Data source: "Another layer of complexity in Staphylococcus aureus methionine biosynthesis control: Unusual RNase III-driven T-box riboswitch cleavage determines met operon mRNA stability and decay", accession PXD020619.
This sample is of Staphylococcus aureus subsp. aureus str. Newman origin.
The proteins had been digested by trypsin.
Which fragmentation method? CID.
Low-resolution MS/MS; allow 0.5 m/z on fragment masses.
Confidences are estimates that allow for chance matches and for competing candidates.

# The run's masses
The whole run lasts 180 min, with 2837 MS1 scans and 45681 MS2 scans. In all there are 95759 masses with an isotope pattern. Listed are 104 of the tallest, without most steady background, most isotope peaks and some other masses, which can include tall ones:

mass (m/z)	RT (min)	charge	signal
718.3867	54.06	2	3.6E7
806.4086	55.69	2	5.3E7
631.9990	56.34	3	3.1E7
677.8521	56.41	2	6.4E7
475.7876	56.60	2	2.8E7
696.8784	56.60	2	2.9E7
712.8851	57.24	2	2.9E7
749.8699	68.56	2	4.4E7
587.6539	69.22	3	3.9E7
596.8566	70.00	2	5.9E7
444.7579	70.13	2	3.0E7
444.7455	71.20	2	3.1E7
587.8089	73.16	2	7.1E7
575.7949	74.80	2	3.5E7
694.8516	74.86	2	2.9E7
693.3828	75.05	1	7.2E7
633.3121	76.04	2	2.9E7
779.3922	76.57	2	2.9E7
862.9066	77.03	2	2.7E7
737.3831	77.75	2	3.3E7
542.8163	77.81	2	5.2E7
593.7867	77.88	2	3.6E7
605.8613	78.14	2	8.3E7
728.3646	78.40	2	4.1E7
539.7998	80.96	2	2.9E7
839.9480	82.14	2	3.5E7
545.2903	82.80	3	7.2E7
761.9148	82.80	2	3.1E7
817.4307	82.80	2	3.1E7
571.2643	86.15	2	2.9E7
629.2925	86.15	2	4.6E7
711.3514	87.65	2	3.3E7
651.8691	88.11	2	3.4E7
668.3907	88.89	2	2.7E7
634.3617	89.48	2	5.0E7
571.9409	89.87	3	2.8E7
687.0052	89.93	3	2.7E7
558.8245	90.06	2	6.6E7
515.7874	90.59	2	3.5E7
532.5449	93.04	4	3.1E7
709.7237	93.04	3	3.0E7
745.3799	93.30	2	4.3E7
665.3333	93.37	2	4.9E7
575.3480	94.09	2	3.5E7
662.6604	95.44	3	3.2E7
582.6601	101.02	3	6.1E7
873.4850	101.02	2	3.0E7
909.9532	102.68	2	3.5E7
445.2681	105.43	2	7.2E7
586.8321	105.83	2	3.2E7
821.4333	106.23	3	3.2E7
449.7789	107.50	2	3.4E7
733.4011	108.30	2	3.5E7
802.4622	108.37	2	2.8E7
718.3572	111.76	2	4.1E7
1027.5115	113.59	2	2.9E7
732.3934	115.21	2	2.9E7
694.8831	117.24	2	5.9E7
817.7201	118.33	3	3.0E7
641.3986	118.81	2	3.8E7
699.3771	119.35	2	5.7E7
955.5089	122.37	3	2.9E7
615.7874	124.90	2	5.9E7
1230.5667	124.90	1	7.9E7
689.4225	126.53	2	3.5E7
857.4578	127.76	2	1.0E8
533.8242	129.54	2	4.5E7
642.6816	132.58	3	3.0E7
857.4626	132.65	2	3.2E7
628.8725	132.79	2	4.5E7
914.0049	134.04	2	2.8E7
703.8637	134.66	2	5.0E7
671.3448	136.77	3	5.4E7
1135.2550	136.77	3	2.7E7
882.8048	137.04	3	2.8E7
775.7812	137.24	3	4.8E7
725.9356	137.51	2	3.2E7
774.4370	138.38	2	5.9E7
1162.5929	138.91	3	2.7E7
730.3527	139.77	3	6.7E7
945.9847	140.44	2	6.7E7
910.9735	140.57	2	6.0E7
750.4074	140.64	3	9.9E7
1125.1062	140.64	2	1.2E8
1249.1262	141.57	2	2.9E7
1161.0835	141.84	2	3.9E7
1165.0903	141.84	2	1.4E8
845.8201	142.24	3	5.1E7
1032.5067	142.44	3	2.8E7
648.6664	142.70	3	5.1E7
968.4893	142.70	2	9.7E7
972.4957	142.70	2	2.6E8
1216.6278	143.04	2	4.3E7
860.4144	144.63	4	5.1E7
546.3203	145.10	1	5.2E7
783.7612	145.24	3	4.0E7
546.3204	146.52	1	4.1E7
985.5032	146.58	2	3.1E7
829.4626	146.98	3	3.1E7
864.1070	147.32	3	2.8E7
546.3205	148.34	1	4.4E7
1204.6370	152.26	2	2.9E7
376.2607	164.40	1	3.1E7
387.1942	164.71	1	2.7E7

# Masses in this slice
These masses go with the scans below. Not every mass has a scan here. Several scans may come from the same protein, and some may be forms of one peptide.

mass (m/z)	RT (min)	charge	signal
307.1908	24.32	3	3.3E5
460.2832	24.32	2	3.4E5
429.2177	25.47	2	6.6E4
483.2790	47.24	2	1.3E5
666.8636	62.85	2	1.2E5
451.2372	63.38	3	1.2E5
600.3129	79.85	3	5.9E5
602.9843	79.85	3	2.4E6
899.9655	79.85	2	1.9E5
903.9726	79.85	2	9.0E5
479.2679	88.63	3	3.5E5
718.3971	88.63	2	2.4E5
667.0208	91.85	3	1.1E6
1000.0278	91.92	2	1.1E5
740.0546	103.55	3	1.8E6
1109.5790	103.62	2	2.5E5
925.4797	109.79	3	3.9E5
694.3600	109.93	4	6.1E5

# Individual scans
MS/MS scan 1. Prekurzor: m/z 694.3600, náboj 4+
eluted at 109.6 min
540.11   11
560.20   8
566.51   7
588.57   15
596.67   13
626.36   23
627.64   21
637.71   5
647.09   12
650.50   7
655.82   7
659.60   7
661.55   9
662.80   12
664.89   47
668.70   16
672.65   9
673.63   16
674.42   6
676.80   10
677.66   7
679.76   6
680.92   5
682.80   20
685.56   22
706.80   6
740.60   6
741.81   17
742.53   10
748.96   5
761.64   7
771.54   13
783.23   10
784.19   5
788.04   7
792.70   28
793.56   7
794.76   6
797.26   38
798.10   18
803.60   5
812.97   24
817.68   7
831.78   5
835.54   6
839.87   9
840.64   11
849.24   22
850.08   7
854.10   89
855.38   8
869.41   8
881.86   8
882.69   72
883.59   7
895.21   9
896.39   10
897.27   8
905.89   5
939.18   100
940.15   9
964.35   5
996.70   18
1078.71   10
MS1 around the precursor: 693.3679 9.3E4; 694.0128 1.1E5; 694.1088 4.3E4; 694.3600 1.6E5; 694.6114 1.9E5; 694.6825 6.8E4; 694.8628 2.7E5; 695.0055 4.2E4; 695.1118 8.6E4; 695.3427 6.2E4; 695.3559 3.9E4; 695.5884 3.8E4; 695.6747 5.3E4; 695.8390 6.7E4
Peaks accounted for:
869.41 y7
741.81 y14++
792.70 y15++ +T
849.24 y16++ +L
771.54 b7
1078.71 b10 +PPI
647.09 b12++ +LT
761.64 b15++ +ASA
Peptide call: DGFTK(+8)VDPPILTASAPEGTSELFHTK(+8)
Est. probability: 0.85
Not ruled out: none in contention

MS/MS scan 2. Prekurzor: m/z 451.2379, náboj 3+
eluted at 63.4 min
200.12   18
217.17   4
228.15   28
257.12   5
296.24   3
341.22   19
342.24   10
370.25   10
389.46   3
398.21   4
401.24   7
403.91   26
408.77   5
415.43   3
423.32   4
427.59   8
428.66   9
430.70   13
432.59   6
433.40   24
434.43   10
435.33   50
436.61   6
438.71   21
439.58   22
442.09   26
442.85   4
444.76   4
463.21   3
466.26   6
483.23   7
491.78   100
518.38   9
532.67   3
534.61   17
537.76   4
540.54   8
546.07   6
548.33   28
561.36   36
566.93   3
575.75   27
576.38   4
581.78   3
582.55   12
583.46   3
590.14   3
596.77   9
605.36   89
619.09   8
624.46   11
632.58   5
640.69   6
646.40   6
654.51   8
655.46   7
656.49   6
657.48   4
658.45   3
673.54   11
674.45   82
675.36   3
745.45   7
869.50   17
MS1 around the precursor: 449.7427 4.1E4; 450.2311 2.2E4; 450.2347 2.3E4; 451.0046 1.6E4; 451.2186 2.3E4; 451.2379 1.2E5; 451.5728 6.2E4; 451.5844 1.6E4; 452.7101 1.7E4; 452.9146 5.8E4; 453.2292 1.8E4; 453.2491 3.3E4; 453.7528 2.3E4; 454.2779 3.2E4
Peaks accounted for:
869.50 y7
435.33 y7++
491.78 y8++ +I
548.33 y9++ +I
605.36 y10++ +N
257.12 b3 +AAN
370.25 b4 +I
466.26 b5-NH3
Peptide call: AANIIPDYTHAR(+10)
Est. probability: 0.99
Not ruled out: none in contention

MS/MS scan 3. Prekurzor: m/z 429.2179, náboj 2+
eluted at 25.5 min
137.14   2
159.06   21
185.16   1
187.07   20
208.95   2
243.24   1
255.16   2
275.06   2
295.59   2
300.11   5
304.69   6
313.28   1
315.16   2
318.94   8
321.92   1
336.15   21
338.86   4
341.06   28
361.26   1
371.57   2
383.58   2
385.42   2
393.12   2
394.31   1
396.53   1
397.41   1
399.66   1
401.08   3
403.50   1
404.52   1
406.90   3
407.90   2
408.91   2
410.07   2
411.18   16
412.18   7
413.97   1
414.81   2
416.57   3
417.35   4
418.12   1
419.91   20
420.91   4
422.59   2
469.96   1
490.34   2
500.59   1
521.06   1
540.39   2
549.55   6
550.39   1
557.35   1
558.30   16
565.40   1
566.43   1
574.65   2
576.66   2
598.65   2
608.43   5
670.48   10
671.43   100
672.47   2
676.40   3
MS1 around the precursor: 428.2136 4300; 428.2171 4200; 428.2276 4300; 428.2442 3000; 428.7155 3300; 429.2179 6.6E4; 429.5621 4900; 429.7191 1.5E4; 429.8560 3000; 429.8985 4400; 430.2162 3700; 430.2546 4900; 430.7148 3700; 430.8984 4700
Peaks accounted for:
558.30 y4
671.43 y5 +L
336.15 y5++
187.07 b2 +SV
300.11 b3 +L
159.06 a2
411.18 b4-H2O or y3-H2O
672.47 y5 13C
Peptide call: SVLENC(cam)K(+8)
Est. probability: 0.95
Not ruled out: none in contention

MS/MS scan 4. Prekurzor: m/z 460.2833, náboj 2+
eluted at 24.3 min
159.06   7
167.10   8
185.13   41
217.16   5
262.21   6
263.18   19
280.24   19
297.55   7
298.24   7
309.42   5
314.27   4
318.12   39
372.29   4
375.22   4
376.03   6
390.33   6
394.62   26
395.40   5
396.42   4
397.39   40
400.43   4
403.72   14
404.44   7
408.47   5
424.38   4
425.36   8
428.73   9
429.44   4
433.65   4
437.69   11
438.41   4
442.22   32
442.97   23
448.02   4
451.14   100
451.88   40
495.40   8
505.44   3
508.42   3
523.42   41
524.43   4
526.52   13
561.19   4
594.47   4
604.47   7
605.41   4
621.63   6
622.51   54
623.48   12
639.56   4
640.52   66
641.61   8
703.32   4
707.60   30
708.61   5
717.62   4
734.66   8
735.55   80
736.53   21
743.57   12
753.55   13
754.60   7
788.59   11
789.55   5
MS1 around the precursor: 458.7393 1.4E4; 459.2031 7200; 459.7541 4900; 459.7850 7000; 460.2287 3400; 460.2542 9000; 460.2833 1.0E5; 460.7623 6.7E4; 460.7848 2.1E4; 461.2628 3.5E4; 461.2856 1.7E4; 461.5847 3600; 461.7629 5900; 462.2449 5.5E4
Peaks accounted for:
185.13 y1 +R(+10)
298.24 y2 +I
397.39 y3 +V
526.52 y4 +E
640.52 y5 +N
280.24 b2 +IR(+10)
523.42 b4 +NE
622.51 b5 +V
735.55 b6 +I
508.42 y4-H2O
788.59 y6-H2O
505.44 b4-H2O
604.47 b5-H2O
717.62 b6-H2O
495.40 a4
594.47 a5
451.14 precursor-H2O++
524.43 b4 13C
641.61 y5 13C
736.53 b6 13C
Peptide call: IR(+10)NEVIR(+10)
Est. probability: 0.99
Not ruled out: none in contention

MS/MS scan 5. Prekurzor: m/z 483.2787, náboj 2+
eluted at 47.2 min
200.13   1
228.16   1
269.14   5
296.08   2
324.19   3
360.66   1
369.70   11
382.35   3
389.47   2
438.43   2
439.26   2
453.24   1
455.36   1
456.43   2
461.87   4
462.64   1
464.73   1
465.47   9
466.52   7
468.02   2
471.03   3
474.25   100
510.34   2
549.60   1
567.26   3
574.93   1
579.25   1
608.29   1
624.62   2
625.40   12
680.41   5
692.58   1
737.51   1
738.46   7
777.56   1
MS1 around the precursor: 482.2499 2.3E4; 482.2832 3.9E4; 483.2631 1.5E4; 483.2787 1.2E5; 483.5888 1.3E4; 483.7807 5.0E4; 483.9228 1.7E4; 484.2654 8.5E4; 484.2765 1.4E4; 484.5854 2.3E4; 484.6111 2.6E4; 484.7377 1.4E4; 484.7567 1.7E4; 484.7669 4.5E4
Peaks accounted for:
269.14 y3 +GGK(+8)
382.35 y4 +I
510.34 y5 +Q
625.40 y6 +D
738.46 y7 +I
369.70 y7++
324.19 b3-NH3
439.26 b4-NH3
567.26 b5-NH3
680.41 b6-NH3
474.25 precursor-H2O++
Peptide call: QVIDQIGGK(+8)
Est. probability: 0.99
Not ruled out: none in contention

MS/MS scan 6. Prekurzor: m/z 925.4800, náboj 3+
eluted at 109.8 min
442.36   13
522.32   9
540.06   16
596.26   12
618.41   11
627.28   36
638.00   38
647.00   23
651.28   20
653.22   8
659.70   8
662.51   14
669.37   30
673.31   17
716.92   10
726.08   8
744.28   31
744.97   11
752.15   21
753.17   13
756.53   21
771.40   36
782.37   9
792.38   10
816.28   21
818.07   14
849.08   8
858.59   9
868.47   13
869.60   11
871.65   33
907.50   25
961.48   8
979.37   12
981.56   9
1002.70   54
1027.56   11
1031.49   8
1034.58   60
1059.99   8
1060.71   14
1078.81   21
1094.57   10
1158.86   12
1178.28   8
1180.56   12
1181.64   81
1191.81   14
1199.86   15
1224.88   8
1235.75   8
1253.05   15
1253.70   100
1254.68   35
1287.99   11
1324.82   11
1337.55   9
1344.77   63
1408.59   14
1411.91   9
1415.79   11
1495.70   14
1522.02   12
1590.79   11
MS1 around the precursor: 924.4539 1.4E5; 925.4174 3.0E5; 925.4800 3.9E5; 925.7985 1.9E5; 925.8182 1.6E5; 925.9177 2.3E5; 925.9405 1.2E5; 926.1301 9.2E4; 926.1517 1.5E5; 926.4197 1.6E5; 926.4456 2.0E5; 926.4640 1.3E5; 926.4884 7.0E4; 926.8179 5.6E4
Same neutral mass as scan 1, in a different charge state and at about the same time. Shared peaks include scan 1's b7, b10, b12++, y15++ and y16++.
Peaks accounted for:
653.22 y5
782.37 y6 +E
1027.56 y9 +GTS
1253.70 y11 +PE
627.28 y11++
1324.82 y12 +A
1411.91 y13 +S
792.38 y15++ +TA
849.08 y16++ +L
1002.70 y19++ +PPI
1059.99 y20++ +D
771.40 b7
868.47 b8 +P
1078.81 b10 +PI
540.06 b10++
647.00 b12++ +LT
726.08 b14++ +AS
1522.02 b15 +A
522.32 y4-H2O
1235.75 y11-H2O
716.92 b14-H2O++
1191.81 b23++ or b11
1254.68 y11 13C
Peptide call: DGFTK(+8)VDPPILTASAPEGTSELFHTK(+8)
Est. probability: 0.99
Not ruled out: none in contention

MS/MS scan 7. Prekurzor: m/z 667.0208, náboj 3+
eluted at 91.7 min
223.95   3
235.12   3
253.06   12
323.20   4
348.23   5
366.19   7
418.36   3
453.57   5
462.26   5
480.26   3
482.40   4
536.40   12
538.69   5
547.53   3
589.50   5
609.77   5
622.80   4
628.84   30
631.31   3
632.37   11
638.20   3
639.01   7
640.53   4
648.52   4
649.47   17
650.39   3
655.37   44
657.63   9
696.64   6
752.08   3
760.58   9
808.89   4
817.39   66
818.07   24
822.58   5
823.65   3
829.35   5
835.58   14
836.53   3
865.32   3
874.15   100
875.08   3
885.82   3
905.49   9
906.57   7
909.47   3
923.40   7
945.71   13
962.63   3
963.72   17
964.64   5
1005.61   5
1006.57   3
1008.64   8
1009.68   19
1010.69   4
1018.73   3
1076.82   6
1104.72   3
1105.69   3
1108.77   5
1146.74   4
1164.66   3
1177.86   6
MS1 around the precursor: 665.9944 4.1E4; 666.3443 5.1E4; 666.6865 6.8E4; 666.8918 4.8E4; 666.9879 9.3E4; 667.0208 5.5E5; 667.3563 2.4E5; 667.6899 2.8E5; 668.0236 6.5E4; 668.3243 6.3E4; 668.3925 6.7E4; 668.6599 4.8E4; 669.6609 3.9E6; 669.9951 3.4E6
Peaks accounted for:
536.40 y4
649.47 y5 +L
835.58 y6 +W
963.72 y8 +GA
482.40 y8++
1076.82 y9 +I
1177.86 y10 +T
589.50 y10++
639.01 y11++ +V
696.64 y12++ +D
760.58 y13++ +Q
817.39 y14++ +N
874.15 y15++ +L
628.84 y16+++ +H
253.06 b2 +DH
366.19 b3 +L
480.26 b4 +N
822.58 b7 +QDV
923.40 b8 +T
547.53 b10++ +IG
1164.66 b11 +A
632.37 y5-NH3
235.12 b2-H2O
348.23 b3-H2O
905.49 b8-H2O
650.39 y5 13C
823.65 b7 13C
836.53 y6 13C
964.64 y8 13C
Peptide call: DHLNQDVTIGAWLTNK(+8)R(+10)
Est. probability: 0.99
Not ruled out: none in contention

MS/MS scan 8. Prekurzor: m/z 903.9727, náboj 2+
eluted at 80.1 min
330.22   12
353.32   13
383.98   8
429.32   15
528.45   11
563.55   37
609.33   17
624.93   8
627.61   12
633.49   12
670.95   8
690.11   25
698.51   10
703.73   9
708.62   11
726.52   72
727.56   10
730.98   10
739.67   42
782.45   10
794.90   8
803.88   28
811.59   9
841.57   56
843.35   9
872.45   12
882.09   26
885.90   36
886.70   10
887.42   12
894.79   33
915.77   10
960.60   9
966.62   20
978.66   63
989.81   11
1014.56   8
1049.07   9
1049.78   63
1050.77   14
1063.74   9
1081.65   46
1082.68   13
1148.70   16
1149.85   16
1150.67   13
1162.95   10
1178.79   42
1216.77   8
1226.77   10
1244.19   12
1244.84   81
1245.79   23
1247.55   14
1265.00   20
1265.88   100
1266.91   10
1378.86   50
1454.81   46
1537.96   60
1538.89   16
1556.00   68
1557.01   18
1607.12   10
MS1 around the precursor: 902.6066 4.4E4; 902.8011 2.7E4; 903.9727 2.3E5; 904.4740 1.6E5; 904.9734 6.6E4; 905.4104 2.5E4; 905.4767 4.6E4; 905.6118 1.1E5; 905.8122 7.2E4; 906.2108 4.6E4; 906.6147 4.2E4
Peaks accounted for:
353.32 y3 +TPK(+8)
563.55 y5 +PI
726.52 y6 +Y
841.57 y7 +D
978.66 y8 +H
1049.78 y9 +A
1178.79 y10 +E
1265.88 y11 +S
633.49 y11++
1378.86 y12 +I
690.11 y12++
739.67 y13++ +V
330.22 b3 +SIE
429.32 b4 +V
966.62 b9
1081.65 b10 +D
1244.84 b11 +Y
1454.81 b13 +PI
1556.00 b14 +T
708.62 y6-H2O
960.60 y8-H2O
811.59 b8-H2O
1063.74 b10-H2O
1226.77 b11-H2O
1537.96 b14-H2O
1216.77 a11
894.79 precursor-H2O++
727.56 y6 13C
1050.77 y9 13C
1082.68 b10 13C
1245.79 b11 13C
1266.91 y11 13C
1538.89 b14-H2O 13C
1557.01 b14 13C
Peptide call: SIEVISEAHDYPITPK(+8)
Est. probability: 0.99
Not ruled out: none in contention

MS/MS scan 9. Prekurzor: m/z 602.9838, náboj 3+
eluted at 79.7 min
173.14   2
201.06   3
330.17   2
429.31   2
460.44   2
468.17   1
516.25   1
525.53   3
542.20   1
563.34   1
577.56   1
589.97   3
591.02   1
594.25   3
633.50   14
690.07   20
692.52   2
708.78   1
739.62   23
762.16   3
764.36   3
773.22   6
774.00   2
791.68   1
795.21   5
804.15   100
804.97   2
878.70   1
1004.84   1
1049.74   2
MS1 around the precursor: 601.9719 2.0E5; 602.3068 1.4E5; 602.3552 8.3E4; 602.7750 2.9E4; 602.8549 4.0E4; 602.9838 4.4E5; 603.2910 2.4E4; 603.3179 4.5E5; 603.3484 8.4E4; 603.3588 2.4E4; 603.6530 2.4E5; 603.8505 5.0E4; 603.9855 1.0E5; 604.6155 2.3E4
The same neutral mass as scan 8, in a different charge state and at about the same time. Shared peaks include scan 8's b3, b4, y11++, y12++ and y13++.
Peaks accounted for:
525.53 y9++
589.97 y10++ +E
633.50 y11++ +S
690.07 y12++ +I
739.62 y13++ +V
804.15 y14++ +E
201.06 b2 +SI
330.17 b3 +E
429.31 b4 +V
173.14 a2
Peptide call: SIEVISEAHDYPITPK(+8)
Est. probability: 0.90
Not ruled out: none in contention

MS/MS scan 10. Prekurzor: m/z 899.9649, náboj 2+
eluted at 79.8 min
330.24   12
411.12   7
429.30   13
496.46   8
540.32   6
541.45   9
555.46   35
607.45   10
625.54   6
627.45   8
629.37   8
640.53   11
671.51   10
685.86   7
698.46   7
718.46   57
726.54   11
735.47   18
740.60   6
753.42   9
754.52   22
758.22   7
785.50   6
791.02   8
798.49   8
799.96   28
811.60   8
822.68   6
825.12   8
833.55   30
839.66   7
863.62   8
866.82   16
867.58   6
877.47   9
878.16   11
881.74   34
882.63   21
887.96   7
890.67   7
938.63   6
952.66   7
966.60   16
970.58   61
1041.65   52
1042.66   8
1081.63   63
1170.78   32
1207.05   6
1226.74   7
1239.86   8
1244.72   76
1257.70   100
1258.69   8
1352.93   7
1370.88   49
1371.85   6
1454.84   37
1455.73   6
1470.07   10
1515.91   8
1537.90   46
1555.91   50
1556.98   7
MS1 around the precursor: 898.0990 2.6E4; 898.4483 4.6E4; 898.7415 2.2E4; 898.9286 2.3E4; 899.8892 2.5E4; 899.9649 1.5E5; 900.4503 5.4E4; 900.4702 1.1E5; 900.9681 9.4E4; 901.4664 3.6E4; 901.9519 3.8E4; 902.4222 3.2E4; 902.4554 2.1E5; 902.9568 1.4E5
Compared with scan 9, the neutral mass is about 8.01 Da lighter. Shared peaks include that scan's b3 and b4. Moved by the same mass, divided by the ion's charge: scan 9's y12++ to 685.86, y13++ to 735.47, y14++ to 799.96.
Peaks accounted for:
555.46 y5
718.46 y6 +Y
833.55 y7 +D
970.58 y8 +H
1041.65 y9 +A
1170.78 y10 +E
1257.70 y11 +S
1370.88 y12 +I
685.86 y12++
735.47 y13++ +V
799.96 y14++ +E
330.24 b3 +SIE
429.30 b4 +V
966.60 b9
1081.63 b10 +D
541.45 b10++
1244.72 b11 +Y
671.51 b12++ +P
1454.84 b13 +I
1555.91 b14 +T
952.66 y8-H2O
1352.93 y12-H2O
726.54 y13-H2O++
791.02 y14-H2O++
740.60 b7-H2O
811.60 b8-H2O
1226.74 b11-H2O
1537.90 b14-H2O
938.63 a9
1042.66 y9 13C
1258.69 y11 13C
1371.85 y12 13C
1455.73 b13 13C
1556.98 b14 13C
Peptide call: SIEVISEAHDYPITPK
Est. probability: 0.99
Not ruled out: none in contention

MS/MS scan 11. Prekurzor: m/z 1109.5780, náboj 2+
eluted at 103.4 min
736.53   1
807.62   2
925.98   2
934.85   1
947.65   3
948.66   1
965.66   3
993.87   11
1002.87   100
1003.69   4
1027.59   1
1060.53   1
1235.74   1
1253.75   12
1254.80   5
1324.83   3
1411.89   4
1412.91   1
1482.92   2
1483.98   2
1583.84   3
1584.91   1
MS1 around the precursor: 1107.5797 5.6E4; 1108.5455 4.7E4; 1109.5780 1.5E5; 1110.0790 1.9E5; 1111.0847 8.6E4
Against scan 6, this peptide measures about 556.28 Da lighter. The peaks in common include scan 6's y9, y11, y12, y13 and y19++. Moved by the same mass: scan 6's b15 to 965.66 (b10 here).
Peaks accounted for:
1027.59 y9
1253.75 y11 +PE
1324.83 y12 +A
1411.89 y13 +S
1482.92 y14 +A
1583.84 y15 +T
1002.87 y19++
736.53 b7
807.62 b8 +A
965.66 b10 +SA
1235.74 y11-H2O
993.87 y19-H2O++
947.65 b10-H2O
948.66 b10-H2O 13C
1254.80 y11 13C
1412.91 y13 13C
1483.98 y14 13C
1584.91 y15 13C
Peptide call: VDPPILTASAPEGTSELFHTK(+8)
Est. probability: 0.90
Not ruled out: none in contention

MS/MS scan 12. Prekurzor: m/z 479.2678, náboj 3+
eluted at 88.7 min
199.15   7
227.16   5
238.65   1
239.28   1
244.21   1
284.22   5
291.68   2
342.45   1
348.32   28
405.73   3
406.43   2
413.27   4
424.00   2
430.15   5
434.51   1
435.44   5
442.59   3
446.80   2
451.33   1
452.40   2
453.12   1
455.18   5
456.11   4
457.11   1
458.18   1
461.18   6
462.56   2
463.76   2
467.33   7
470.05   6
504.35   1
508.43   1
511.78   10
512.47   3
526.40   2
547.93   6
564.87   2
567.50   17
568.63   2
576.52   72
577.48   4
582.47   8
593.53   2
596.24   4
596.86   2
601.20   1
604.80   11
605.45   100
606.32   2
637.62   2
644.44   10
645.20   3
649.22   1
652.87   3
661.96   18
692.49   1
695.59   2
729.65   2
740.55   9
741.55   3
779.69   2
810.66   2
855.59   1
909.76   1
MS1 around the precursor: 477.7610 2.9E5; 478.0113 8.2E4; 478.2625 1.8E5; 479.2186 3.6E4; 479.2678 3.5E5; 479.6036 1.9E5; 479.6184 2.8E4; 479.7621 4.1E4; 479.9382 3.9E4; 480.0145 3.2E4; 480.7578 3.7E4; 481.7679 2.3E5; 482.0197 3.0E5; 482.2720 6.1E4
Peaks accounted for:
446.80 y8++
547.93 y10++ +SD
661.96 y12++ +LD
227.16 b2 +LL
199.15 a2
605.45 y5 or y11++
Peptide call: LLDSDLSSLHISK(+8)
Est. probability: 0.99
Not ruled out: none in contention

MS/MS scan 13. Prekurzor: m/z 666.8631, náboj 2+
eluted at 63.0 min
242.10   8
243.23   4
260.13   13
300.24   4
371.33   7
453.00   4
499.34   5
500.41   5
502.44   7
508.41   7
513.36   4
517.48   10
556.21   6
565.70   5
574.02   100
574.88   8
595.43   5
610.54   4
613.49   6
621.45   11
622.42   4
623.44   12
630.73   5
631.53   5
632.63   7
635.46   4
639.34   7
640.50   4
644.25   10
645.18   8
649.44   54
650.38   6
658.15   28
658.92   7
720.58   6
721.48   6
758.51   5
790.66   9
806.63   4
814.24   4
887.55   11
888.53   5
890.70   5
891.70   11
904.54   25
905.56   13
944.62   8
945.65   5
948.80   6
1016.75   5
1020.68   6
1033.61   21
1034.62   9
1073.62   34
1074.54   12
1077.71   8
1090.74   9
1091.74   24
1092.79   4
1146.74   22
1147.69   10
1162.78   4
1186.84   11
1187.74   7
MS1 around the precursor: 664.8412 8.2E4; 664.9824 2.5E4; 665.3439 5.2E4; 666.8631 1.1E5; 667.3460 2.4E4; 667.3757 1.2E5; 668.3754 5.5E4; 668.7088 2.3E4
Against scan 3, this peptide measures about 475.29 Da heavier. Shared peaks include scan 3's b3. Shifted by that mass, divided by the ion's charge: that scan's y4 to 1033.61 (y8 here), y5 to 1146.74 (y9 here), y5++ to 574.02 (y9++ here).
Peaks accounted for:
260.13 y2 +LK
502.44 y4 +LE
790.66 y6 +C(cam)K
904.54 y7 +N
453.00 y7++
1033.61 y8 +E
517.48 y8++
1146.74 y9 +L
574.02 y9++
623.44 y10++ +V
300.24 b3 +SVL
944.62 b8
1073.62 b9 +E
371.33 y3-H2O
613.49 y5-NH3
887.55 y7-NH3
658.15 precursor-H2O++
888.53 y7-NH3 13C
905.56 y7 13C
945.65 b8 13C
1034.62 y8 13C
1074.54 b9 13C
1147.69 y9 13C
Peptide call: SVLENC(cam)KLELK
Est. probability: 0.99
Not ruled out: none in contention

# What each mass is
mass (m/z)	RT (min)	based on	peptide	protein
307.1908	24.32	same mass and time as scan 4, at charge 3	IR(+10)NEVIR(+10)	asnS
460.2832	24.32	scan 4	IR(+10)NEVIR(+10)	asnS
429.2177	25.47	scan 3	SVLENC(cam)K(+8)	asnS
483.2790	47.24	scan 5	QVIDQIGGK(+8)	Peptidase M20 domain-containing protein 2 (A0A0H3KI11)
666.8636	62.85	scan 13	SVLENC(cam)KLELK	asnS
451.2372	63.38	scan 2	AANIIPDYTHAR(+10)	Peptidase M20 domain-containing protein 2 (A0A0H3KI11)
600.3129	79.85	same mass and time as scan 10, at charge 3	SIEVISEAHDYPITPK	asnS
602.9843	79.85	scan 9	SIEVISEAHDYPITPK(+8)	asnS
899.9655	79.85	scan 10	SIEVISEAHDYPITPK	asnS
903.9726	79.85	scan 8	SIEVISEAHDYPITPK(+8)	asnS
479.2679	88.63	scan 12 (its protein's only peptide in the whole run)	LLDSDLSSLHISK(+8)	DNA-binding protein (A0A166J4N5) (rests on one peptide)
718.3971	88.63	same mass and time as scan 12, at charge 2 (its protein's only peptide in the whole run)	LLDSDLSSLHISK(+8)	DNA-binding protein (A0A166J4N5) (rests on one peptide)
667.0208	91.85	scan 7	DHLNQDVTIGAWLTNK(+8)R(+10)	asnS
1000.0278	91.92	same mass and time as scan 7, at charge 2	DHLNQDVTIGAWLTNK(+8)R(+10)	asnS
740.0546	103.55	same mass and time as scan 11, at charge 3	VDPPILTASAPEGTSELFHTK(+8)	asnS
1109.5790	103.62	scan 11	VDPPILTASAPEGTSELFHTK(+8)	asnS
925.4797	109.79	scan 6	DGFTK(+8)VDPPILTASAPEGTSELFHTK(+8)	asnS
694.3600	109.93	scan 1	DGFTK(+8)VDPPILTASAPEGTSELFHTK(+8)	asnS

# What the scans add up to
- Scans 1, 3, 4, 6, 7, 8, 9, 10, 11 and 13: 7 peptides of Asparagine--tRNA ligase (asnS, A6QH05). These scans cover residues 10-26, 91-106, 132-138, 147-172 and 248-258 of its 430 residues.
- Scans 2 and 5: 2 peptides of Peptidase M20 domain-containing protein 2 (NWMN_2037, A0A0H3KI11). These scans cover residues 111-119 and 228-239 of its 394 residues.